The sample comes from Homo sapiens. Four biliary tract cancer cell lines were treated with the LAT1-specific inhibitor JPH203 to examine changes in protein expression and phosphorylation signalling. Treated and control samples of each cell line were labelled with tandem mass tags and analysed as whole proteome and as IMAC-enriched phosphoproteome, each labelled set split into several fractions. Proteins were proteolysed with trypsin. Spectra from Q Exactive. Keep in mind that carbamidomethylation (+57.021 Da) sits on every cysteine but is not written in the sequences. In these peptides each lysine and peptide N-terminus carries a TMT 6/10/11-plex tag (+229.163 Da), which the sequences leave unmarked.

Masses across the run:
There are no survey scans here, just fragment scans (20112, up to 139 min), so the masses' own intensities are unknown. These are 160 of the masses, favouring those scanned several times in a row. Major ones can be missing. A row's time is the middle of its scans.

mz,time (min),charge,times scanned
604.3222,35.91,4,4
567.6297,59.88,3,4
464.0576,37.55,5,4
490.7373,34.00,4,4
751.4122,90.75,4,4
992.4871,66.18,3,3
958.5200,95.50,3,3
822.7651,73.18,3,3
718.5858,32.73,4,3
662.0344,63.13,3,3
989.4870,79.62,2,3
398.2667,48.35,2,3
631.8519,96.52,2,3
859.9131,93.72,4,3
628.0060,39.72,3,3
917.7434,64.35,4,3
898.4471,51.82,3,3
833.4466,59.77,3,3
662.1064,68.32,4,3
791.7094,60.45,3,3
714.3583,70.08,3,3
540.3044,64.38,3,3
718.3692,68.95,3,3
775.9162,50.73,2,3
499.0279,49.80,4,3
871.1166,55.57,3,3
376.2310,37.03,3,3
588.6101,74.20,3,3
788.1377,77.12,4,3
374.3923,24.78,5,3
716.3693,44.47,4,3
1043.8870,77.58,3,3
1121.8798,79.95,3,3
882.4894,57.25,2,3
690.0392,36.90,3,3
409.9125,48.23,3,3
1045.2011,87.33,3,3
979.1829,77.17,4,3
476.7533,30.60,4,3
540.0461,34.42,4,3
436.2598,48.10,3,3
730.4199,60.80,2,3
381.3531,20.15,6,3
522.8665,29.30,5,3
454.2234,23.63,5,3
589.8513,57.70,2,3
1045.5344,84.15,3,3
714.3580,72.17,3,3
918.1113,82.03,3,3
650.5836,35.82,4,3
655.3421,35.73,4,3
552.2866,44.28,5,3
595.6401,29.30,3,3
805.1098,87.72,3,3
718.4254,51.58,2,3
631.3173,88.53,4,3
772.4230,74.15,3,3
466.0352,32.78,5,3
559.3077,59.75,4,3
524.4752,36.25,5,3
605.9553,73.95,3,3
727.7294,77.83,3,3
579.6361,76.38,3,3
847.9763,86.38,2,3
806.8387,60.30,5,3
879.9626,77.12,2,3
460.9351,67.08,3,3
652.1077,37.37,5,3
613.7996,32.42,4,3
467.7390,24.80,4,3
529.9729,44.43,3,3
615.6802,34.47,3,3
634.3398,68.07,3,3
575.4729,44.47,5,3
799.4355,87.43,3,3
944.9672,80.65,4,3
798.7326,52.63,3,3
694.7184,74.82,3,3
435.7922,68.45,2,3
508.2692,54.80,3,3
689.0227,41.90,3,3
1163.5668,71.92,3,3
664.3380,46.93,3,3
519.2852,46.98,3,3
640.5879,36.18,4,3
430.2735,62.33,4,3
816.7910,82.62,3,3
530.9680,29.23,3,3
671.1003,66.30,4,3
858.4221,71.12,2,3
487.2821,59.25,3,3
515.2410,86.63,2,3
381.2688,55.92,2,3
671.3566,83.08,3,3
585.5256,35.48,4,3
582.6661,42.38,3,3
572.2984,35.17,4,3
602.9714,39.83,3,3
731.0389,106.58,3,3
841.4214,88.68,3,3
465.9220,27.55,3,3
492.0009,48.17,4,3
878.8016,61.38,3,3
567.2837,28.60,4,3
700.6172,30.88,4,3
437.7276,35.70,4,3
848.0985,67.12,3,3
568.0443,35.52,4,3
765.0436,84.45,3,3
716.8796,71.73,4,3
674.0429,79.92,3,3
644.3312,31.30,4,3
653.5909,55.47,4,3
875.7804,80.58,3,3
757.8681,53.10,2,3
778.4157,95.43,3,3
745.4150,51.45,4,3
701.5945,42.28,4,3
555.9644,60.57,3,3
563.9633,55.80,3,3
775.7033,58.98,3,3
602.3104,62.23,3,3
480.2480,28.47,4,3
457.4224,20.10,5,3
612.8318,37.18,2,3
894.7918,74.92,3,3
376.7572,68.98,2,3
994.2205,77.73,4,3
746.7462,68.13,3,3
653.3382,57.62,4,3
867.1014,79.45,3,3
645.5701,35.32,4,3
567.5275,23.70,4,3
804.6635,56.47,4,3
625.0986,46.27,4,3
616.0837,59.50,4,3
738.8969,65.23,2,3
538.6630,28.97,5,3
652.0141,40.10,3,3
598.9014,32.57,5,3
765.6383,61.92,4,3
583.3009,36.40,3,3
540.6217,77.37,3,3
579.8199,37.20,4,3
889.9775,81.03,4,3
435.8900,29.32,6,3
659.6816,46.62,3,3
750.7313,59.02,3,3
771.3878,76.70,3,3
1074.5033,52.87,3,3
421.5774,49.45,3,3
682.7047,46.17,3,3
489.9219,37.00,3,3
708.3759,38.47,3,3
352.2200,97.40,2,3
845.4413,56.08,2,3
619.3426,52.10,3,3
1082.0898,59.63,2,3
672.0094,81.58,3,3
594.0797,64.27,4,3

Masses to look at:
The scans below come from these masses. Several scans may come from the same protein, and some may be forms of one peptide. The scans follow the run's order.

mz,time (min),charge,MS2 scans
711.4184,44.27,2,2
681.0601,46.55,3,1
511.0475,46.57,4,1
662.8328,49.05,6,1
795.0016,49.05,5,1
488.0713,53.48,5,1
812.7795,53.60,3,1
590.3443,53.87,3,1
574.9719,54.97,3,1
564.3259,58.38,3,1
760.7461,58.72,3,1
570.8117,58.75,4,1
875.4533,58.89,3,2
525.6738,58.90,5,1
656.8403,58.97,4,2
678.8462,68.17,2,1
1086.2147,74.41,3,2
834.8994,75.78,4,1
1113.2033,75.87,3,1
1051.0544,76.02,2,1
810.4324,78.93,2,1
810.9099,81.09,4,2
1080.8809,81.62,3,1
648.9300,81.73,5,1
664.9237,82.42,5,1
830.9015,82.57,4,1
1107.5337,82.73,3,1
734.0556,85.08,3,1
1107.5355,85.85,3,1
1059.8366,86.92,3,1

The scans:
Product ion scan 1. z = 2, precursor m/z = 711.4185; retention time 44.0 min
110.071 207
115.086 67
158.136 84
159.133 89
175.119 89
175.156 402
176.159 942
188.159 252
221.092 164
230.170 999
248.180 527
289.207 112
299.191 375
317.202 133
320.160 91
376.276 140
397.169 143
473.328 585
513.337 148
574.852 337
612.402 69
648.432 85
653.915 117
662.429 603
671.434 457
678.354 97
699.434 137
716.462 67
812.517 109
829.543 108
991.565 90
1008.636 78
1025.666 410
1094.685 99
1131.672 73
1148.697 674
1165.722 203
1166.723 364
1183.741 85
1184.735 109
Peak annotations: y1 +R = 175.119, y5 = 829.543, y7 +PV = 1025.666, y7(2+) = 513.337, b1 +S(+79.97) = 397.169, y5-NH3 = 812.517, y7-NH3 = 1008.636, prec-H3PO4(2+) = 662.429, tag ion = 230.170
Likeliest peptide: S(+79.97)PVKTVPR
Confidence in the match: 0.90
Could also be: none
From: Protein TASOR 2 (TASOR2, Q5VWN6)

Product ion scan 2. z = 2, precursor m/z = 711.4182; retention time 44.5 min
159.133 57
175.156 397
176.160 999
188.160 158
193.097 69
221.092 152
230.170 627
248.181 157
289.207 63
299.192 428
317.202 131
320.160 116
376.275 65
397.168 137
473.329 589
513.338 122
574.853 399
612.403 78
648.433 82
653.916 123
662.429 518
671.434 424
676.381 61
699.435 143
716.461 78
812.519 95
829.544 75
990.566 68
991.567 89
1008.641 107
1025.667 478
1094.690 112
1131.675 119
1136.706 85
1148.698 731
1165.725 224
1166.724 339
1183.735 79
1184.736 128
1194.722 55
Same precursor as scan 1. Recurring here: that scan's b1, y5, y7 and y7(2+).
Peak annotations: y5 = 829.544, y7 +PV = 1025.667, y7(2+) = 513.338, b1 +S(+79.97) = 397.168, y5-NH3 = 812.519, y7-NH3 = 1008.641, prec-H3PO4(2+) = 662.429, tag ion = 230.170
Likeliest peptide: S(+79.97)PVKTVPR
Confidence in the match: 0.90
Could also be: none
From: Protein TASOR 2 (TASOR2, Q5VWN6)

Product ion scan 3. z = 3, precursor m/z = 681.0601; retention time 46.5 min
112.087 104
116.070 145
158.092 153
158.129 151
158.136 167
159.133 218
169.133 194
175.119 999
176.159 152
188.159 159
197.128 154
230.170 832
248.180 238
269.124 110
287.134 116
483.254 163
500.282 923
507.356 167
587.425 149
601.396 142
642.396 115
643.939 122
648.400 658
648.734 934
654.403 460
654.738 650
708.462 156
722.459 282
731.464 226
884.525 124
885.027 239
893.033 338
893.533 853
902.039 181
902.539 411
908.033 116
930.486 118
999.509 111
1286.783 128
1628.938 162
Peak annotations: y1 +R = 175.119, y4 +PVE = 500.282, y8 = 930.486, b1 +K = 587.425, y1-NH3 = 158.092, y2-NH3 = 287.134, y4-NH3 = 483.254, y9-H3PO4 = 999.509, b3-H3PO4(2+) = 507.356, b5-H3PO4(2+) = 601.396, b7-H3PO4(2+) = 722.459, b10-H3PO4(2+) = 885.027, prec-H3PO4(3+) = 648.400, imm. R-NH3 = 112.087, tag ion = 230.170, prec-H3PO4(3+) isotope = 648.734
Likeliest peptide: KKS(+79.97)TSLEPVER
Confidence in the match: 0.98
Could also be: none
From: Actin filament-associated protein 1-like 2 (AFAP1L2, Q8N4X5)

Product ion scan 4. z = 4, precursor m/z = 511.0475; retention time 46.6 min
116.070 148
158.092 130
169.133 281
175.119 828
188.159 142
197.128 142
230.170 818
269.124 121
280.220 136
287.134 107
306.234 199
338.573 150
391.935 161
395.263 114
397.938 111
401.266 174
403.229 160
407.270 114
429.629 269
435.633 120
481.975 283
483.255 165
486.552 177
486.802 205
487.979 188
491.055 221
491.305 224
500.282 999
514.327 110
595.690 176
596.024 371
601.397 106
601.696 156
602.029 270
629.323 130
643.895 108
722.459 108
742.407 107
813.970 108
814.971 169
Peak annotations: y1 +R = 175.119, y3 +VE = 403.229, y4 +P = 500.282, y5 +E = 629.323, y6 +L = 742.407, y1-NH3 = 158.092, y2-NH3 = 287.134, y4-NH3 = 483.255, b5-H3PO4(2+) = 601.397, b7-H3PO4(2+) = 722.459, prec-H3PO4(4+) = 486.552, tag ion = 230.170, prec-H3PO4(4+) isotope = 486.802
Likeliest peptide: KKSTS(+79.97)LEPVER
Confidence in the match: 0.45
Could also be: KKS(+79.97)TSLEPVER (0.35); KKST(+79.97)SLEPVER (0.20)
From: Actin filament-associated protein 1-like 2 (AFAP1L2, Q8N4X5)

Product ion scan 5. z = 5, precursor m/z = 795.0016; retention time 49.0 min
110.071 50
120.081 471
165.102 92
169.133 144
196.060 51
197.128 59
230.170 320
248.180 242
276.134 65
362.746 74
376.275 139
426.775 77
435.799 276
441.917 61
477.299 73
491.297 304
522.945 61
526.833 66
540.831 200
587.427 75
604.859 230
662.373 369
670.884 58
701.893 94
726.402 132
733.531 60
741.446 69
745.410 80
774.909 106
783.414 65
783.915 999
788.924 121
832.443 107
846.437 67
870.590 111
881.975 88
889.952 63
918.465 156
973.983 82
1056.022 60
Peak annotations: y1 +K = 376.275, y2 +K = 733.531, y3 +H = 870.590, y3(2+) = 435.799, b1 +K = 587.427, b2(2+) +H = 362.746, b3(2+) +Q = 426.775, b4(2+) +E = 491.297, b5(2+) +V = 540.831, b6(2+) +Q = 604.859, b7(2+) +D = 662.373, b7(3+) = 441.917, b8(2+) +Q = 726.402, b9(2+) +D = 783.915, b9(3+) = 522.945, b10(2+) +P = 832.443, b11(2+) +V = 881.975, y8-H3PO4(2+) = 701.893, y9-H3PO4(2+) = 745.410, y10-H3PO4(2+) = 788.924, y11-H3PO4(2+) = 846.437, y12-H3PO4(2+) = 889.952, y13-H3PO4(2+) = 918.465, y15-H3PO4(2+) = 1056.022, b9-H2O(2+) = 774.909, internal-PV-CO = 169.133, internal-PV = 197.128, internal-FQ = 276.134, imm. H = 110.071, imm. F = 120.081, tag ion = 230.170
Likeliest peptide: KHQEVQDQDPVFQGSDSSGYQS(+79.97)DHKK
Confidence in the match: 0.50
Could also be: KHQEVQDQDPVFQGSDSS(+79.97)GYQSDHKK (0.35); KHQEVQDQDPVFQGSDS(+79.97)SGYQSDHKK (0.10)
From: DNA-directed RNA polymerase I subunit RPA43 (POLR1F, Q3B726)

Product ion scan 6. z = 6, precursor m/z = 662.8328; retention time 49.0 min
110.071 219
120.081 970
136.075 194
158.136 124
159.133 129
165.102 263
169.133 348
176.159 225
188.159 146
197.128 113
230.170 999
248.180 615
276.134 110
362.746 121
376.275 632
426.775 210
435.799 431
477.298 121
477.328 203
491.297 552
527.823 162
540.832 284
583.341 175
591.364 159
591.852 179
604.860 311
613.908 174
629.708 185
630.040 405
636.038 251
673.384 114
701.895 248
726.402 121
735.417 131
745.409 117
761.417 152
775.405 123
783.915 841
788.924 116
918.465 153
Peak annotations: y1 +K = 376.275, y3(2+) +HK = 435.799, b2(2+) +KH = 362.746, b3(2+) +Q = 426.775, b4(2+) +E = 491.297, b5(2+) +V = 540.832, b6(2+) +Q = 604.860, b8(2+) +DQ = 726.402, b9(2+) +D = 783.915, y5-H3PO4(2+) = 527.823, y6-H3PO4(2+) = 591.852, y7-H3PO4(2+) = 673.384, y8-H3PO4(2+) = 701.895, y9-H3PO4(2+) = 745.409, y10-H3PO4(2+) = 788.924, y13-H3PO4(2+) = 918.465, b9-NH3(2+) = 775.405, internal-PV-CO = 169.133, internal-PV = 197.128, internal-FQ = 276.134, imm. H = 110.071, imm. F = 120.081, imm. Y = 136.075, tag ion = 230.170
Likeliest peptide: KHQEVQDQDPVFQGSDSSGYQS(+79.97)DHKK at M+1
Confidence in the match: 0.90
Could also be: none
From: DNA-directed RNA polymerase I subunit RPA43 (POLR1F, Q3B726)

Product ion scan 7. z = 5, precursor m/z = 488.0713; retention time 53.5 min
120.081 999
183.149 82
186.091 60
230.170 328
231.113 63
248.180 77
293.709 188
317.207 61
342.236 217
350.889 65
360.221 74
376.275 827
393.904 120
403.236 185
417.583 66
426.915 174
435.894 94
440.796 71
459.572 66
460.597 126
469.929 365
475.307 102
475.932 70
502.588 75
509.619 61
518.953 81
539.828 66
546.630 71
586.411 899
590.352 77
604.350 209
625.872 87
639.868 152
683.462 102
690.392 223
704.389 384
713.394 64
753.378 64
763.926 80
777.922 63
Peak annotations: y1 +K = 376.275, y3 +PL = 586.411, y3(2+) = 293.709, y4 +P = 683.462, y4(2+) = 342.236, b3(2+) +RKH = 440.796, b6(3+) +S(+79.97)EE = 435.894, b7(3+) +A = 459.572, b8(2+) +E = 753.378, b8(3+) = 502.588, b4-H3PO4(2+) = 475.307, b5-H3PO4(2+) = 539.828, b6-H3PO4(2+) = 604.350, b7-H3PO4(2+) = 639.868, b8-H3PO4(2+) = 704.389, b9-H3PO4(2+) = 777.922, imm. F = 120.081, tag ion = 230.170
Likeliest peptide: RKHS(+79.97)EEAEFTPPLK
Confidence in the match: 0.99
Could also be: none
From: DNA-directed RNA polymerase I subunit RPA43 (POLR1F, Q3B726)

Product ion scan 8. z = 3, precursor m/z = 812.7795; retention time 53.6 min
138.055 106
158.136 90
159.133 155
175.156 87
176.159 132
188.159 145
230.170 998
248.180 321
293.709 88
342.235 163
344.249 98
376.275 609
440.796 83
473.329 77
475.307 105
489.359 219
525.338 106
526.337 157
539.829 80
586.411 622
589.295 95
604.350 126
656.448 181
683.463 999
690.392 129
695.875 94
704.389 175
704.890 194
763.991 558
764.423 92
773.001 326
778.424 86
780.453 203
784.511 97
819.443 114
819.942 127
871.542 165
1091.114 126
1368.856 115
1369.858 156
The same neutral mass as scan 7, in a different charge state and at about the same time. Recurring here: that scan's b3(2+), y1, y3, y3(2+), y4 and y4(2+).
Peak annotations: y1 +K = 376.275, y2 +L = 489.359, y3 +P = 586.411, y3(2+) = 293.709, y4 +P = 683.463, y4(2+) = 342.235, y5 +T = 784.511, b3(2+) +RKH = 440.796, b4-H3PO4(2+) = 475.307, b5-H3PO4(2+) = 539.829, b6-H3PO4(2+) = 604.350, b8-H3PO4(2+) = 704.389, tag ion = 230.170, b8-H3PO4(2+) isotope = 704.890
Likeliest peptide: RKHS(+79.97)EEAEFTPPLK
Confidence in the match: 0.99
Could also be: none
From: DNA-directed RNA polymerase I subunit RPA43 (POLR1F, Q3B726)

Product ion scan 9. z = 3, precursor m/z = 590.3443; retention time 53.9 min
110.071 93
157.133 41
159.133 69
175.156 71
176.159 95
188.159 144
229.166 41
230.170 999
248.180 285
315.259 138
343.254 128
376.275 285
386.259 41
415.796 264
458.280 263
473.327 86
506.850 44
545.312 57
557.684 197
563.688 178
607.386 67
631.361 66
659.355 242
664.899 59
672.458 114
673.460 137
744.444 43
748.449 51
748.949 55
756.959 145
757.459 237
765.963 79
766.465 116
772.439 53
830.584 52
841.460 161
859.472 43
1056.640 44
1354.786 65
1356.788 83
Peak annotations: y1 +K = 376.275, y3 +PK = 830.584, y3(2+) = 415.796, b1 +I = 343.254, b2 +D = 458.280, b3 +S = 545.312, b4 +N = 659.355, b5 +I = 772.439, y5-H3PO4(2+) = 506.850, y7-H3PO4(2+) = 607.386, y8-H3PO4(2+) = 664.899, b6-H3PO4 = 841.460, a1 = 315.259, a4 = 631.361, a5 = 744.444, prec-H3PO4(3+) = 557.684, tag ion = 230.170
Likeliest peptide: IDSNIS(+79.97)PKK
Confidence in the match: 0.99
Could also be: none
From: ESF1 homolog (ESF1, Q9H501)

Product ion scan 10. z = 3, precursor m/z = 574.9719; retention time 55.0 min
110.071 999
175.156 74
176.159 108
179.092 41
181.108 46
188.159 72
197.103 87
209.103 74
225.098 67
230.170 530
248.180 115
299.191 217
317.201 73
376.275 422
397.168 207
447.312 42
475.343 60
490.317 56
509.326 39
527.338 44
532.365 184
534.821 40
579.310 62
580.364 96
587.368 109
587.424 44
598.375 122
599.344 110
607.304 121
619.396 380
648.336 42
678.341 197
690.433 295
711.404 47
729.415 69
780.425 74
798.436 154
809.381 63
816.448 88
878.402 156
Peak annotations: y1 +K = 376.275, y2 +V = 475.343, y3 +G = 532.365, y4 +S = 619.396, y5 +A = 690.433, b1 +S(+79.97) = 397.168, b3 +PL = 607.304, b4 +A = 678.341, b5 +M = 809.381, b3-H3PO4 = 509.326, b4-H3PO4 = 580.364, b5-H3PO4 = 711.404, b6-H3PO4 = 798.436, b6-H2O = 878.402, a3 = 579.310, internal-HA-CO = 181.108, internal-SH-CO = 197.103, internal-HA = 209.103, internal-SH = 225.098, imm. H = 110.071, tag ion = 230.170
Likeliest peptide: S(+79.97)PLAMSHASGVK
Confidence in the match: 0.99
Could also be: none
From: Lysine-rich nucleolar protein 1 (KNOP1, Q1ED39)

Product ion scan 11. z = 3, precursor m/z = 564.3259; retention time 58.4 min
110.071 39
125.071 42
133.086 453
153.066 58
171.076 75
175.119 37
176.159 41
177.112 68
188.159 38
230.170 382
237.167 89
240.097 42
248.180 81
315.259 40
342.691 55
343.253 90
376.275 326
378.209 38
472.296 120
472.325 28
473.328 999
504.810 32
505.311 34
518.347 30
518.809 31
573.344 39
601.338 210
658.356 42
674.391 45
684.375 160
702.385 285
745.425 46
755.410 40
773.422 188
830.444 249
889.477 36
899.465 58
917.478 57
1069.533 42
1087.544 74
Peak annotations: y1 +K = 376.275, y2 +P = 473.328, y2(2+) = 237.167, b1 +L = 343.253, b2 +E = 472.296, b3 +E = 601.338, b4 +T = 702.385, b5 +A = 773.422, b6 +G = 830.444, b7 +S = 917.478, b4-H2O = 684.375, b5-H2O = 755.410, b7-H2O = 899.465, b9-H2O = 1087.544, a1 = 315.259, a3 = 573.344, a4 = 674.391, a5 = 745.425, a7 = 889.477, tag ion = 230.170
Likeliest peptide: LEETAGSTSIPK
Confidence in the match: 0.99
Could also be: none
From: Nucleolar protein 56 (NOP56, O00567)

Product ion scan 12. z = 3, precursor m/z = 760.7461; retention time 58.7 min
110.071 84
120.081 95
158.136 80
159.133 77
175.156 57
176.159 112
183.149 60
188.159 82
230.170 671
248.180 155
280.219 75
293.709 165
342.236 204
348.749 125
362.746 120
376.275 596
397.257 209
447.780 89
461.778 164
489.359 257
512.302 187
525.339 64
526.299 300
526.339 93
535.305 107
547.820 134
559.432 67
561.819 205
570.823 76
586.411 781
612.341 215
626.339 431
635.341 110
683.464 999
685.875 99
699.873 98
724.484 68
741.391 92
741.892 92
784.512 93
Relative to scan 8, this peptide measures about 156.10 Da lighter. The peaks in common include scan 8's y1, y2, y3, y3(2+), y4, y4(2+) and y5. Shifted by that mass, divided by the ion's charge: scan 8's b3(2+) to 362.746 (b2(2+) here).
Peak annotations: y1 +K = 376.275, y2 +L = 489.359, y3 +P = 586.411, y3(2+) = 293.709, y4 +P = 683.464, y4(2+) = 342.236, y5 +T = 784.512, b2 +KH = 724.484, b2(2+) = 362.746, b3-H3PO4(2+) = 397.257, b4-H3PO4(2+) = 461.778, b5-H3PO4(2+) = 526.299, b6-H3PO4(2+) = 561.819, b7-H3PO4(2+) = 626.339, b8-H3PO4(2+) = 699.873, a1 = 559.432, imm. H = 110.071, imm. F = 120.081, tag ion = 230.170
Likeliest peptide: KHS(+79.97)EEAEFTPPLK
Confidence in the match: 0.99
Could also be: none
From: DNA-directed RNA polymerase I subunit RPA43 (POLR1F, Q3B726)

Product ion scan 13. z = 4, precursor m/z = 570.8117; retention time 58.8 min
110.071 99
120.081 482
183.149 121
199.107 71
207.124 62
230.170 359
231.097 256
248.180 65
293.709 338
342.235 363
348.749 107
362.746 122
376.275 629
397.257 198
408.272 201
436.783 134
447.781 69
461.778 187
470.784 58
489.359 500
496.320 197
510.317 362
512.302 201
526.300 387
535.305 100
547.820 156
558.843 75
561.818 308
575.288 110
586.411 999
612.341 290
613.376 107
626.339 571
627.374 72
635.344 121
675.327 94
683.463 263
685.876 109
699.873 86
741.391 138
The same neutral mass as scan 12, in a different charge state and at about the same time. Shared peaks include scan 12's b2(2+), y1, y2, y3, y3(2+), y4 and y4(2+).
Peak annotations: y1 +K = 376.275, y2 +L = 489.359, y3 +P = 586.411, y3(2+) = 293.709, y4 +P = 683.463, y4(2+) = 342.235, b2(2+) +KH = 362.746, b5(2+) +S(+79.97)EE = 575.288, b7(2+) +AE = 675.327, b3-H3PO4(2+) = 397.257, b4-H3PO4(2+) = 461.778, b5-H3PO4(2+) = 526.300, b6-H3PO4(2+) = 561.818, b7-H3PO4(2+) = 626.339, b8-H3PO4(2+) = 699.873, internal-TP = 199.107, imm. H = 110.071, imm. F = 120.081, tag ion = 230.170
Likeliest peptide: KHS(+79.97)EEAEFTPPLK
Confidence in the match: 0.99
Could also be: none
From: DNA-directed RNA polymerase I subunit RPA43 (POLR1F, Q3B726)

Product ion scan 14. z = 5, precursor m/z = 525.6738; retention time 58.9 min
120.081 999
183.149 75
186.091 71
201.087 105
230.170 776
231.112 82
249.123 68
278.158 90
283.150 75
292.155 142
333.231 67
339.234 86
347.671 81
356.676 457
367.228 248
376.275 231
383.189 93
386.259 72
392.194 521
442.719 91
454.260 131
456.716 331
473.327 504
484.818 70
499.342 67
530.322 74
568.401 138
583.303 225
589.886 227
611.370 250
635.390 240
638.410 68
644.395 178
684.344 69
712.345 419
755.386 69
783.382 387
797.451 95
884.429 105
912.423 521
Peak annotations: y1 +K = 376.275, y2 +P = 473.327, b1 +H = 367.228, b2 +S = 454.260, b3 +E = 583.303, b3(2+) = 292.155, b4 +E = 712.345, b4(2+) = 356.676, b5 +A = 783.382, b5(2+) = 392.194, b6 +E = 912.423, b6(2+) = 456.716, y5-H3PO4(2+) = 530.322, y7-H3PO4(2+) = 635.390, b3-H2O(2+) = 283.150, b4-H2O(2+) = 347.671, b5-H2O(2+) = 383.189, a1 = 339.234, a5 = 755.386, a6 = 884.429, internal-EA = 201.087, internal-FT-H2O = 231.112, internal-FT = 249.123, internal-PLK = 568.401, imm. F = 120.081, tag ion = 230.170
Likeliest peptide: HSEEAEFTPPLKCS(+79.97)PK
Confidence in the match: 0.85
Could also be: HSEEAEFT(+79.97)PPLKCSPK (0.15)
From: DNA-directed RNA polymerase I subunit RPA43 (POLR1F, Q3B726)

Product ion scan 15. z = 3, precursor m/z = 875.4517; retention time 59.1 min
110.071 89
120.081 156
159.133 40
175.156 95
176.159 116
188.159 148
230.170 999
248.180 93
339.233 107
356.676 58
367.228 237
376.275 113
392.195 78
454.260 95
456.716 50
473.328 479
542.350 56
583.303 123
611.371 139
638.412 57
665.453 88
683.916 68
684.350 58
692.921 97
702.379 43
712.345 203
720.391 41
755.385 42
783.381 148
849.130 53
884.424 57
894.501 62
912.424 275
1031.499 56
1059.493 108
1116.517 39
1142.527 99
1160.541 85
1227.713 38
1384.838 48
Same neutral mass as scan 14, at another charge and at about the same time. The peaks in common include scan 14's b4, b4(2+), b5, b5(2+), b6, b6(2+), y1 and y2.
Peak annotations: y1 +K = 376.275, y2 +P = 473.328, b1 +H = 367.228, b2 +S = 454.260, b3 +E = 583.303, b4 +E = 712.345, b4(2+) = 356.676, b5 +A = 783.381, b5(2+) = 392.195, b6 +E = 912.424, b6(2+) = 456.716, b7 +F = 1059.493, b8 +T = 1160.541, y3-H3PO4 = 542.350, y4-H3PO4 = 702.379, y8-H3PO4(2+) = 683.916, b8-H2O = 1142.527, b15-NH3(2+) = 1116.517, a1 = 339.233, a4 = 684.350, a5 = 755.385, a6 = 884.424, a7 = 1031.499, internal-PPLK = 665.453, imm. H = 110.071, imm. F = 120.081, tag ion = 230.170
Likeliest peptide: HSEEAEFTPPLKCS(+79.97)PK
Confidence in the match: 0.55
Could also be: HSEEAEFT(+79.97)PPLKCSPK (0.45)
From: DNA-directed RNA polymerase I subunit RPA43 (POLR1F, Q3B726)

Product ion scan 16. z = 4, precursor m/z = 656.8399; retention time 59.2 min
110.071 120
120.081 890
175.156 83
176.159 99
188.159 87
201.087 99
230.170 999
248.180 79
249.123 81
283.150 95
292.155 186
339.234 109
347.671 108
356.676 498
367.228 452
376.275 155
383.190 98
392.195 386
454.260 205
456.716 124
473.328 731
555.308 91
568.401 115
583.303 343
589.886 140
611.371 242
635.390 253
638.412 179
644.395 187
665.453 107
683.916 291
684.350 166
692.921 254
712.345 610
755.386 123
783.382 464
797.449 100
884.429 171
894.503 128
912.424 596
The same neutral mass as scan 14, in a different charge state and at about the same time. A modification may sit on another residue here, which would move the fragments between the two sites. The peaks in common include that scan's b4, b4(2+), b5, b5(2+), b6, b6(2+), y1 and y2.
Peak annotations: y1 +K = 376.275, y2 +P = 473.328, y7(2+) = 644.395, y8(2+) +P = 692.921, b1 +H = 367.228, b2 +S = 454.260, b3 +E = 583.303, b3(2+) = 292.155, b4 +E = 712.345, b4(2+) = 356.676, b5 +A = 783.382, b5(2+) = 392.195, b6 +E = 912.424, b6(2+) = 456.716, y7-H2O(2+) = 635.390, y8-H2O(2+) = 683.916, b3-H2O(2+) = 283.150, b4-H2O(2+) = 347.671, b5-H2O(2+) = 383.190, a1 = 339.234, a3 = 555.308, a4 = 684.350, a5 = 755.386, a6 = 884.429, internal-EA = 201.087, internal-PLK = 568.401, internal-PPLK = 665.453, imm. H = 110.071, imm. F = 120.081, tag ion = 230.170
Likeliest peptide: HSEEAEFT(+79.97)PPLKCSPK
Confidence in the match: 0.55
Could also be: HSEEAEFTPPLKCS(+79.97)PK (0.45)
From: DNA-directed RNA polymerase I subunit RPA43 (POLR1F, Q3B726)

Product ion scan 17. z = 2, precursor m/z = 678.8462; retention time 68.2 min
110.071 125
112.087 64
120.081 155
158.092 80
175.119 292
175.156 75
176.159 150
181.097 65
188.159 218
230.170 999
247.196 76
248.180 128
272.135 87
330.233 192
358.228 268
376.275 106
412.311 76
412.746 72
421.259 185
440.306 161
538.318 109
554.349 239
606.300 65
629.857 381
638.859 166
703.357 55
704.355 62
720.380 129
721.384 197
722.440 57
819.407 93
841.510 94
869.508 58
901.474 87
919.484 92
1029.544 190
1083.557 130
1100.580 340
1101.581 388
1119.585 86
Peak annotations: y1 +R = 175.119, b2 +PL = 440.306, b3 +N = 554.349, y1-NH3 = 158.092, y2-NH3 = 272.135, y5-H3PO4 = 606.300, y7-H3PO4 = 819.407, b5-H3PO4 = 722.440, b6-H3PO4 = 869.508, a2 = 412.311, prec-H3PO4(2+) = 629.857, imm. R-NH3 = 112.087, imm. F = 120.081, tag ion = 230.170
Likeliest peptide: PLNVS(+79.97)FTNR
Confidence in the match: 0.90
Could also be: PLNVSFT(+79.97)NR (0.05)
From: Myc proto-oncogene protein (MYC, P01106)

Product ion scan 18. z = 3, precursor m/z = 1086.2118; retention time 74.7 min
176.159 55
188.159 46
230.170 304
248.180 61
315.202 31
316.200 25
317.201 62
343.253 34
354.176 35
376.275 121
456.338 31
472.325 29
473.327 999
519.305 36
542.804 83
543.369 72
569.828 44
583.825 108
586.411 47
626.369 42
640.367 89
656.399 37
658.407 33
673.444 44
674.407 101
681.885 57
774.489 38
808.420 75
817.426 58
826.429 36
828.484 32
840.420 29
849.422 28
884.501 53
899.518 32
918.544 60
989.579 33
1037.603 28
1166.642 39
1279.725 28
Peak annotations: y1 +K = 376.275, y2 +P = 473.327, y3 +I = 586.411, y4 +S = 673.444, y5 +T = 774.489, y7 +GS = 918.544, y8 +A = 989.579, b1 +S = 317.201, b5 = 1037.603, b5(2+) = 519.305, b6 +E = 1166.642, b6(2+) = 583.825, b7 +L = 1279.725, b7(2+) = 640.367, b11-H3PO4(2+) = 849.422, tag ion = 230.170
Likeliest peptide: SFSKEELM(+15.99)S(+79.97)SDLEETAGSTSIPK
Confidence in the match: 0.50
Could also be: SFSKEELM(+15.99)SS(+79.97)DLEETAGSTSIPK (0.45)
From: Nucleolar protein 56 (NOP56, O00567)

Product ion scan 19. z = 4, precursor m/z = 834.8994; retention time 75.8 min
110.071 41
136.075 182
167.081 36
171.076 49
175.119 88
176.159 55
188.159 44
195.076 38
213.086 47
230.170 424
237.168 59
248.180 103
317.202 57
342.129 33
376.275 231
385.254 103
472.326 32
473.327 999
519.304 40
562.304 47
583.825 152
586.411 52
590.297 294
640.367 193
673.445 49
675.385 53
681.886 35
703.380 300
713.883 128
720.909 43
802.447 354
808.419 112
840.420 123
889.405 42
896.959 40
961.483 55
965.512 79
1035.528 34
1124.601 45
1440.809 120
Peak annotations: y1 +K = 376.275, y2 +P = 473.327, y2(2+) = 237.168, y3 +I = 586.411, y4 +S = 673.445, b1 +S = 317.202, b5(2+) = 519.304, b6(2+) +E = 583.825, b7(2+) +L = 640.367, b8(2+) +M(+15.99) = 713.883, b11-H3PO4(2+) = 889.405, internal-SKEE = 703.380, tag ion = 230.170
Likeliest peptide: SFSKEELM(+15.99)S(+79.97)S(+79.97)DLEETAGSTSIPK
Confidence in the match: 0.35
Could also be: SFSKEELM(+15.99)SSDLEET(+79.97)AGS(+79.97)TSIPK (0.10); SFSKEELM(+15.99)SS(+79.97)DLEETAGS(+79.97)TSIPK (0.10); SFSKEELM(+15.99)SSDLEETAGS(+79.97)T(+79.97)SIPK (0.05)
From: Nucleolar protein 56 (NOP56, O00567), if the peptide is right

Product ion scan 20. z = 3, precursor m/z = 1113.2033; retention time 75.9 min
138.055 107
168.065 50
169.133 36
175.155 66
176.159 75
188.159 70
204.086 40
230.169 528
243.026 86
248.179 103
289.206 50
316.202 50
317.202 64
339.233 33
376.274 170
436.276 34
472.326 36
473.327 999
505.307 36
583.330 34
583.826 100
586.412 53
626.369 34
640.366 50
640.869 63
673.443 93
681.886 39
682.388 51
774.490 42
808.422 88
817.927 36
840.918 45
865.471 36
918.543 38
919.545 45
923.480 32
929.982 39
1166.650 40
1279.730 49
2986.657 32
Peak annotations: y1 +K = 376.274, y2 +P = 473.327, y3 +I = 586.412, y4 +S = 673.443, y5 +T = 774.490, y7 +GS = 918.543, b1 +S = 317.202, b6 = 1166.650, b6(2+) = 583.826, b7 +L = 1279.730, b7(2+) = 640.366, a1 = 289.206, a2 = 436.276, tag ion = 230.169, b7(2+) isotope = 640.869, y7 isotope = 919.545
Likeliest peptide: SFSKEELM(+15.99)S(+79.97)S(+79.97)DLEETAGSTSIPK at M+1
Confidence in the match: 0.30
Could also be: SFSKEELM(+15.99)S(+79.97)SDLEET(+79.97)AGSTSIPK at M+1 (0.25); SFSKEELM(+15.99)SS(+79.97)DLEET(+79.97)AGSTSIPK at M+1 (0.25)
From: Nucleolar protein 56 (NOP56, O00567), if the peptide is right

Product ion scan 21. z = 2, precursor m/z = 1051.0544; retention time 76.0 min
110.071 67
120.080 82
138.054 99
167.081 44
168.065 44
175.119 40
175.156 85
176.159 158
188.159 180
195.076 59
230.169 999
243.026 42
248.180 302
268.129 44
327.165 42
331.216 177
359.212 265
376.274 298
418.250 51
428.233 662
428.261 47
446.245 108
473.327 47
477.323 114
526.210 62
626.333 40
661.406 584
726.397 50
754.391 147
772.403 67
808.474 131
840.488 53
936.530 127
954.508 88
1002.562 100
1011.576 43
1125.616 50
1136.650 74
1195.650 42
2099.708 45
Peak annotations: y1 +K = 376.274, y2 +T = 477.323, y4 +PS = 661.406, y5 +F = 808.474, y7 +GA = 936.530, y9 +SI = 1136.650, b1 +E = 359.212, b2 +S(+79.97) = 526.210, b2-H3PO4 = 428.233, b4-H3PO4 = 626.333, b5-H3PO4 = 754.391, b7-H3PO4 = 954.508, b10-H3PO4 = 1195.650, a1 = 331.216, internal-PTQ = 327.165, imm. F = 120.080, tag ion = 230.169
Likeliest peptide: ES(+79.97)PTQISIGAFPSTK
Confidence in the match: 0.80
Could also be: ESPT(+79.97)QISIGAFPSTK (0.10); ESPTQIS(+79.97)IGAFPSTK (0.05)
From: Protein TASOR 2 (TASOR2, Q5VWN6)

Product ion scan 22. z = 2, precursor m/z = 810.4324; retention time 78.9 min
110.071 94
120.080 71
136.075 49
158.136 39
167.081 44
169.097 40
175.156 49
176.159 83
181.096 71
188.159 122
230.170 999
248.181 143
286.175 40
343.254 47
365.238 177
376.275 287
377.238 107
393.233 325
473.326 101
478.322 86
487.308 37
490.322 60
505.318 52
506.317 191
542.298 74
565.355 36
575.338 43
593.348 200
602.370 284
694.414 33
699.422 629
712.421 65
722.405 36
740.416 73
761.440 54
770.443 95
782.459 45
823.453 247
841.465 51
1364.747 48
Peak annotations: y1 +K = 376.275, y2 +E = 505.318, y3 +P = 602.370, y4 +P = 699.422, b1 +Y = 393.233, b2 +L = 506.317, b3 +S = 593.348, b4 +F = 740.416, y2-H2O = 487.308, y5-H3PO4 = 782.459, b3-H2O = 575.338, b4-H2O = 722.405, b5-H3PO4 = 823.453, a1 = 365.238, a2 = 478.322, a3 = 565.355, a4 = 712.421, prec-H3PO4(2+) = 761.440, imm. F = 120.080, imm. Y = 136.075, tag ion = 230.170
Likeliest peptide: YLSFT(+79.97)PPEK
Confidence in the match: 0.90
Could also be: none
From: Serine/threonine-protein kinase PAK 2 (PAK2, Q13177)

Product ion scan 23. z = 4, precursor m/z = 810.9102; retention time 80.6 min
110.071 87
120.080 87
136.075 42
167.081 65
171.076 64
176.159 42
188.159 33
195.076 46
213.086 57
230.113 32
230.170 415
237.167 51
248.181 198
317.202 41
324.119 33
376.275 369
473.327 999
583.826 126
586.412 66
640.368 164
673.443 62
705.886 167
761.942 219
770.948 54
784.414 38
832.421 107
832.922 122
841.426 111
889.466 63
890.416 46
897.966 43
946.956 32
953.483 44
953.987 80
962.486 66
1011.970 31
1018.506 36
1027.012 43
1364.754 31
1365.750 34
Compared with scan 11, this peptide measures about 1549.66 Da heavier. Shared peaks include that scan's y1, y2 and y2(2+).
Peak annotations: y1 +K = 376.275, y2 +P = 473.327, y2(2+) = 237.167, y3 +I = 586.412, y4 +S = 673.443, b1 +S = 317.202, b6(2+) = 583.826, b7(2+) +L = 640.368, b8(2+) +M = 705.886, b11(2+) +S(+79.97)SD = 890.416, b12(2+) +L = 946.956, b11-H3PO4(2+) = 841.426, b12-H3PO4(2+) = 897.966, b13-H3PO4(2+) = 962.486, b14-H3PO4(2+) = 1027.012, internal-TAG = 230.113, imm. F = 120.080, tag ion = 230.170
Likeliest peptide: SFSKEELMS(+79.97)SDLEETAGSTSIPK
Confidence in the match: 0.55
Could also be: SFSKEELMSS(+79.97)DLEETAGSTSIPK (0.40)
From: Nucleolar protein 56 (NOP56, O00567)

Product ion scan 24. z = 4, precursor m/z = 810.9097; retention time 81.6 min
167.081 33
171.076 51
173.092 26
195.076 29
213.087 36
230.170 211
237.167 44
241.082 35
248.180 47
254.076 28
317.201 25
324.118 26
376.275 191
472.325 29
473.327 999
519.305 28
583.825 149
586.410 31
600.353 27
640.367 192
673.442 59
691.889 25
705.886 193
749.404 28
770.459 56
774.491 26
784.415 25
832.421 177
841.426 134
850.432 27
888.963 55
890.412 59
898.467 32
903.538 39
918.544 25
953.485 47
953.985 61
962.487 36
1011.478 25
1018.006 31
Compared with scan 11, this peptide measures about 1549.65 Da heavier. Recurring here: scan 11's y1, y2 and y2(2+).
Peak annotations: y1 +K = 376.275, y2 +P = 473.327, y2(2+) = 237.167, y3 +I = 586.410, y4 +S = 673.442, y5 +T = 774.491, y7 +GS = 918.544, b1 +S = 317.201, b5(2+) = 519.305, b6(2+) +E = 583.825, b7(2+) +L = 640.367, b8(2+) +M = 705.886, b9(2+) +S = 749.404, b11(2+) +S(+79.97)D = 890.412, b13(2+) +LE = 1011.478, b11-H3PO4(2+) = 841.426, b13-H3PO4(2+) = 962.487, internal-TA = 173.092, tag ion = 230.170
Likeliest peptide: SFSKEELMSS(+79.97)DLEETAGSTSIPK
Confidence in the match: 0.80
Could also be: SFSKEELMS(+79.97)SDLEETAGSTSIPK (0.15)
From: Nucleolar protein 56 (NOP56, O00567)

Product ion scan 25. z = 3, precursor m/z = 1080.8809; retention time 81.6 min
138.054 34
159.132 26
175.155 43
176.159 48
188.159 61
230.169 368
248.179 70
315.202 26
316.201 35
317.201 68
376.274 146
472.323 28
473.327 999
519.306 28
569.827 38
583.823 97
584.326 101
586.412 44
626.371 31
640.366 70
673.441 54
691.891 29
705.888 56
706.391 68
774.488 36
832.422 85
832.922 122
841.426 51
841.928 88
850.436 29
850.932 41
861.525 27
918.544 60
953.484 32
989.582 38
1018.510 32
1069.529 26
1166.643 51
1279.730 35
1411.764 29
Peak annotations: y1 +K = 376.274, y2 +P = 473.327, y3 +I = 586.412, y4 +S = 673.441, y5 +T = 774.488, y6 +S = 861.525, y7 +G = 918.544, y8 +A = 989.582, b1 +S = 317.201, b5(2+) = 519.306, b6 +E = 1166.643, b6(2+) = 583.823, b7 +L = 1279.730, b7(2+) = 640.366, b8(2+) +M = 705.888, b11-H3PO4(2+) = 841.426, tag ion = 230.169, b6(2+) isotope = 584.326, b8(2+) isotope = 706.391, b11-H3PO4(2+) isotope = 841.928
Likeliest peptide: SFSKEELMSS(+79.97)DLEETAGSTSIPK
Confidence in the match: 0.45
Could also be: SFSKEELMS(+79.97)SDLEETAGSTSIPK (0.40); SFSKEELMSSDLEET(+79.97)AGSTSIPK (0.15)
From: Nucleolar protein 56 (NOP56, O00567)

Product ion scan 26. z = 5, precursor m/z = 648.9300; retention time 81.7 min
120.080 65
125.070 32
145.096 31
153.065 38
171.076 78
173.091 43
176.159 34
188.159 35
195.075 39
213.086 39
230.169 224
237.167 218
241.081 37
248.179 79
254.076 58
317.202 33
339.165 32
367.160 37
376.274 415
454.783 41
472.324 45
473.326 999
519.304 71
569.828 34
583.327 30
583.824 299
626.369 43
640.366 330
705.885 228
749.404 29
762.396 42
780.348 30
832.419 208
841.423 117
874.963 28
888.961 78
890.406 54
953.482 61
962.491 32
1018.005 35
Compared with scan 11, the neutral mass is about 1549.66 Da heavier. Recurring here: scan 11's y1, y2 and y2(2+).
Peak annotations: y1 +K = 376.274, y2 +P = 473.326, y2(2+) = 237.167, b1 +S = 317.202, b4(2+) +FSK = 454.783, b5(2+) +E = 519.304, b6(2+) +E = 583.824, b7(2+) +L = 640.366, b8(2+) +M = 705.885, b9(2+) +S = 749.404, b11(2+) +S(+79.97)D = 890.406, b11-H3PO4(2+) = 841.423, b13-H3PO4(2+) = 962.491, internal-TA-CO = 145.096, internal-TA = 173.091, imm. F = 120.080, tag ion = 230.169
Likeliest peptide: SFSKEELMSS(+79.97)DLEETAGSTSIPK
Confidence in the match: 0.75
Could also be: SFSKEELMS(+79.97)SDLEETAGSTSIPK (0.20)
From: Nucleolar protein 56 (NOP56, O00567)

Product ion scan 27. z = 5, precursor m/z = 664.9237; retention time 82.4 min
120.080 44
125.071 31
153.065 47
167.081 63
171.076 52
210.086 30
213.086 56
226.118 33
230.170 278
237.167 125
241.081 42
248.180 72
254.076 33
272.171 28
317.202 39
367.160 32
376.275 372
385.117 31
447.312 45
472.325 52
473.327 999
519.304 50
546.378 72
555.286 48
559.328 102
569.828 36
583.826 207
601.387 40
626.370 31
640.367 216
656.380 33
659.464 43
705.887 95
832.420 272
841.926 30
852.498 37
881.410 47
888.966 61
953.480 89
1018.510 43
Peak annotations: y1 +K = 376.275, y2 +P = 473.327, y2(2+) = 237.167, b1 +S = 317.202, b5(2+) = 519.304, b6(2+) +E = 583.826, b7(2+) +L = 640.367, b8(2+) +M = 705.887, b11-H3PO4(2+) = 881.410, imm. F = 120.080, tag ion = 230.170
Likeliest peptide: SFSKEELMS(+79.97)S(+79.97)DLEETAGSTSIPK
Confidence in the match: 0.30
Could also be: SFSKEELMSSDLEETAGS(+79.97)T(+79.97)SIPK (0.05); SFSKEELMSSDLEETAGS(+79.97)TS(+79.97)IPK (0.05); SFSKEELMSSDLEETAGST(+79.97)S(+79.97)IPK (0.05)
From: Nucleolar protein 56 (NOP56, O00567), if the peptide is right

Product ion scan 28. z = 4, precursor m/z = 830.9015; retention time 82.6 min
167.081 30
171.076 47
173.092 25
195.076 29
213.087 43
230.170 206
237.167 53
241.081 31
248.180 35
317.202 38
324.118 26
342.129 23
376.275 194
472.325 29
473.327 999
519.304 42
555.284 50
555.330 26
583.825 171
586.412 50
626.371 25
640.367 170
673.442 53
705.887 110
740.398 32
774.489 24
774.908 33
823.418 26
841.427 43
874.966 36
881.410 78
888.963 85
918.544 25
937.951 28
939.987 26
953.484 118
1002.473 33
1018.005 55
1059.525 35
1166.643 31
Compared with scan 11, this peptide measures about 1629.62 Da heavier. Recurring here: scan 11's y1, y2 and y2(2+).
Peak annotations: y1 +K = 376.275, y2 +P = 473.327, y2(2+) = 237.167, y3 +I = 586.412, y4 +S = 673.442, y5 +T = 774.489, y7 +GS = 918.544, b1 +S = 317.202, b5(2+) = 519.304, b6 +E = 1166.643, b6(2+) = 583.825, b7(2+) +L = 640.367, b8(2+) +M = 705.887, y14-H3PO4(2+) = 823.418, b9-H3PO4(2+) = 740.398, b11-H3PO4(2+) = 881.410, b12-H3PO4(2+) = 937.951, b13-H3PO4(2+) = 1002.473, internal-TA = 173.092, tag ion = 230.170
Likeliest peptide: SFSKEELMS(+79.97)S(+79.97)DLEETAGSTSIPK
Confidence in the match: 0.95
Could also be: none
From: Nucleolar protein 56 (NOP56, O00567)

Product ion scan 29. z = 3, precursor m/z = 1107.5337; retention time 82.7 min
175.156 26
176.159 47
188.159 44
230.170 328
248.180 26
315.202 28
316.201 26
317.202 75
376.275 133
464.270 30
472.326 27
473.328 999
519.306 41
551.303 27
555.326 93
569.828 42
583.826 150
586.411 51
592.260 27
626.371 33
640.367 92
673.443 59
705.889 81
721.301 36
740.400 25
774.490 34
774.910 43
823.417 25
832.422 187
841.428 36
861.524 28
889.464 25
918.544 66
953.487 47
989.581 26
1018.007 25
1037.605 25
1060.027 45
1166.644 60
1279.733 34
The same neutral mass as scan 28, in a different charge state and at about the same time. A modification may sit on another residue here, which would move the fragments between the two sites. Recurring here: that scan's b7(2+), b8(2+), y1, y2, y3, y4, y5 and y7.
Peak annotations: y1 +K = 376.275, y2 +P = 473.328, y3 +I = 586.411, y4 +S = 673.443, y5 +T = 774.490, y6 +S = 861.524, y7 +G = 918.544, y8 +A = 989.581, b1 +S = 317.202, b2 +F = 464.270, b3 +S = 551.303, b5 +KE = 1037.605, b5(2+) = 519.306, b6 +E = 1166.644, b6(2+) = 583.826, b7 +L = 1279.733, b7(2+) = 640.367, b8(2+) +M = 705.889, b9-H3PO4(2+) = 740.400, b11-H3PO4(2+) = 841.428, tag ion = 230.170
Likeliest peptide: SFSKEELMS(+79.97)SDLEET(+79.97)AGSTSIPK
Confidence in the match: 0.85
Could also be: SFSKEELMSS(+79.97)DLEET(+79.97)AGSTSIPK (0.10); SFSKEELMS(+79.97)S(+79.97)DLEETAGSTSIPK (0.05)
From: Nucleolar protein 56 (NOP56, O00567)

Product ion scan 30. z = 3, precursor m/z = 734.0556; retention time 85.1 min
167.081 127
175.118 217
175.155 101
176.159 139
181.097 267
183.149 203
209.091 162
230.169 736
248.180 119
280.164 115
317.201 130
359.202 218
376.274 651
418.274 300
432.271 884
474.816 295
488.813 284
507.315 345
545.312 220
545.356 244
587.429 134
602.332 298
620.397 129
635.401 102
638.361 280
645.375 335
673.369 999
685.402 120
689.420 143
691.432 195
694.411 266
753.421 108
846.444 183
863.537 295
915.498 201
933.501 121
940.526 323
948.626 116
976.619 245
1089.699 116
Peak annotations: y1 +R = 175.118, y3 +PS = 359.202, b1 +K = 587.429, b3 +FE = 863.537, b3(2+) = 432.271, b4 +L = 976.619, b4(2+) = 488.813, b5 +L = 1089.699, b5(2+) = 545.356, y6-H3PO4 = 638.361, b7-H3PO4(2+) = 635.401, a4 = 948.626, tag ion = 230.169
Likeliest peptide: KFELLPT(+79.97)PPLS(+79.97)PSR
Confidence in the match: 0.98
Could also be: none
From: Myc proto-oncogene protein (MYC, P01106) (or a close relative)

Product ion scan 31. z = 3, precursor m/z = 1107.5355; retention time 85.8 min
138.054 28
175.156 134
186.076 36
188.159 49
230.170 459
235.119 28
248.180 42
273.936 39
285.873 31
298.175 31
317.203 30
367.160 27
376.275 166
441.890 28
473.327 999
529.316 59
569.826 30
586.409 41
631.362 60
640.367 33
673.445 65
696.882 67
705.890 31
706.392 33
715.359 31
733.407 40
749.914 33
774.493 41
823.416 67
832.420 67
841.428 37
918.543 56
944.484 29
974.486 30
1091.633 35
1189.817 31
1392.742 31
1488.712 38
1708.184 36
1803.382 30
The same precursor as scan 29, but 3 min later. A modification may sit on another residue here, which would move the fragments between the two sites. Shared peaks include scan 29's b1, y1, y2, y3, y4, y5 and y7.
Peak annotations: y1 +K = 376.275, y2 +P = 473.327, y3 +I = 586.409, y4 +S = 673.445, y5 +T = 774.493, y7 +GS = 918.543, b1 +S = 317.203, b7-H3PO4(2+) = 631.362, b8-H3PO4(2+) = 696.882, b11-H3PO4(2+) = 841.428, internal-SIP = 298.175, tag ion = 230.170
Likeliest peptide: SFS(+79.97)KEELMSSDLEET(+79.97)AGSTSIPK
Confidence in the match: 0.60
Could also be: SFSKEELMS(+79.97)SDLEET(+79.97)AGSTSIPK (0.15); SFSKEELMSS(+79.97)DLEET(+79.97)AGSTSIPK (0.10)
From: Nucleolar protein 56 (NOP56, O00567)

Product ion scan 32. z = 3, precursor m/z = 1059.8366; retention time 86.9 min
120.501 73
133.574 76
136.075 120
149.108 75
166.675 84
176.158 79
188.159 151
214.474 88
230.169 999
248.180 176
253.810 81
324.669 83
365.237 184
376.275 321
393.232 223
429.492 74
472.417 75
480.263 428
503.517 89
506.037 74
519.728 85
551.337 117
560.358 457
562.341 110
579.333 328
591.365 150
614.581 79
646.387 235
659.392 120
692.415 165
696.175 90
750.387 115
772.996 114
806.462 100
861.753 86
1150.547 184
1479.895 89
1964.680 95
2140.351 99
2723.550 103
Peak annotations: y1 +K = 376.275, y3 +PS = 560.358, b1 +Y = 393.232, b2 +S = 480.263, b3 +V = 579.333, b4 +L = 692.415, b5 +N = 806.462, b8 +NDD = 1150.547, a1 = 365.237, a3 = 551.337, imm. Y = 136.075, tag ion = 230.169
Likeliest peptide: YSVLNNDDYFADVS(+79.97)PLRATS(+79.97)PSK
Confidence in the match: 0.40
Could also be: YSVLNNDDYFADVSPLRAT(+79.97)S(+79.97)PSK (0.20); YSVLNNDDY(+79.97)FADVSPLRATS(+79.97)PSK (0.15); YSVLNNDDYFADVS(+79.97)PLRAT(+79.97)SPSK (0.05)
From: Lysine-rich nucleolar protein 1 (KNOP1, Q1ED39)

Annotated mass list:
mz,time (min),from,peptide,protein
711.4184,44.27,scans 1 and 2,S(+79.97)PVKTVPR,TASOR2
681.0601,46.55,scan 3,KKS(+79.97)TSLEPVER,AFAP1L2
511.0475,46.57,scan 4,KKSTS(+79.97)LEPVER (site uncertain),AFAP1L2
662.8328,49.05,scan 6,KHQEVQDQDPVFQGSDSSGYQS(+79.97)DHKK at M+1,POLR1F
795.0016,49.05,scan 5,KHQEVQDQDPVFQGSDSSGYQS(+79.97)DHKK (site uncertain),POLR1F
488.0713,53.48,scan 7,RKHS(+79.97)EEAEFTPPLK,POLR1F
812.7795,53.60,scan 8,RKHS(+79.97)EEAEFTPPLK,POLR1F
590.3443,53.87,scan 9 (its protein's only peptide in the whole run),IDSNIS(+79.97)PKK,ESF1 (rests on one peptide)
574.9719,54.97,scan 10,S(+79.97)PLAMSHASGVK,KNOP1
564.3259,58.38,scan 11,LEETAGSTSIPK,NOP56
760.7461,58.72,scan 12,KHS(+79.97)EEAEFTPPLK,POLR1F
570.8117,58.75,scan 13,KHS(+79.97)EEAEFTPPLK,POLR1F
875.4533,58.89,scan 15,HSEEAEFTPPLKCS(+79.97)PK (site uncertain),POLR1F
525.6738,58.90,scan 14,HSEEAEFTPPLKCS(+79.97)PK (site uncertain),POLR1F
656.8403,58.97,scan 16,HSEEAEFT(+79.97)PPLKCSPK (site uncertain),POLR1F
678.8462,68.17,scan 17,PLNVS(+79.97)FTNR (site uncertain),MYC
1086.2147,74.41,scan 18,SFSKEELM(+15.99)S(+79.97)SDLEETAGSTSIPK (site uncertain),NOP56
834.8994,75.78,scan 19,SFSKEELM(+15.99)S(+79.97)S(+79.97)DLEETAGSTSIPK (only a guess),"NOP56, if the peptide is right"
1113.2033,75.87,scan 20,SFSKEELM(+15.99)S(+79.97)S(+79.97)DLEETAGSTSIPK at M+1 (only a guess),"NOP56, if the peptide is right"
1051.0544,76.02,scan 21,ES(+79.97)PTQISIGAFPSTK (site uncertain),TASOR2
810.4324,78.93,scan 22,YLSFT(+79.97)PPEK,PAK2
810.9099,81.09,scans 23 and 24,SFSKEELMSS(+79.97)DLEETAGSTSIPK (site uncertain),NOP56
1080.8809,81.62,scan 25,SFSKEELMSS(+79.97)DLEETAGSTSIPK (site uncertain),NOP56
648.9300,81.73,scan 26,SFSKEELMSS(+79.97)DLEETAGSTSIPK (site uncertain),NOP56
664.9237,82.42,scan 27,SFSKEELMS(+79.97)S(+79.97)DLEETAGSTSIPK (only a guess),"NOP56, if the peptide is right"
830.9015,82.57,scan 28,SFSKEELMS(+79.97)S(+79.97)DLEETAGSTSIPK,NOP56
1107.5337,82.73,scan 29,SFSKEELMS(+79.97)SDLEET(+79.97)AGSTSIPK (site uncertain),NOP56
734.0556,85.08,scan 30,KFELLPT(+79.97)PPLS(+79.97)PSR,MYC (or a close relative)
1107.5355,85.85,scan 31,SFS(+79.97)KEELMSSDLEET(+79.97)AGSTSIPK (site uncertain),NOP56
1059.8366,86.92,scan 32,YSVLNNDDYFADVS(+79.97)PLRATS(+79.97)PSK (site uncertain),KNOP1

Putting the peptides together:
- Scans 1, 2 and 21: 2 peptides of Protein TASOR 2 (TASOR2, Q5VWN6). These scans cover residues 444-451 and 2008-2022 of its 2430 residues.
- Scans 5, 6, 7, 8, 12, 13, 14, 15 and 16: 4 peptides of DNA-directed RNA polymerase I subunit RPA43 (POLR1F, Q3B726). These scans cover residues 283-308 and 313-330 of its 338 residues.
- Scans 10 and 32: 2 peptides of Lysine-rich nucleolar protein 1 (KNOP1, Q1ED39). These scans cover residues 29-51 and 119-130 of its 458 residues.
- Scans 11, 18, 23, 24, 25, 26, 28, 29 and 31: 2 peptides of Nucleolar protein 56 (NOP56, O00567). These scans cover residues 511-533 of its 594 residues. Scans 19, 20 and 27 may belong here too.
- Scans 17 and 30: 2 peptides of Myc proto-oncogene protein (MYC, P01106). These scans cover residues 17-25 and 67-80 of its 454 residues. 1 of the peptides could also come from a close relative.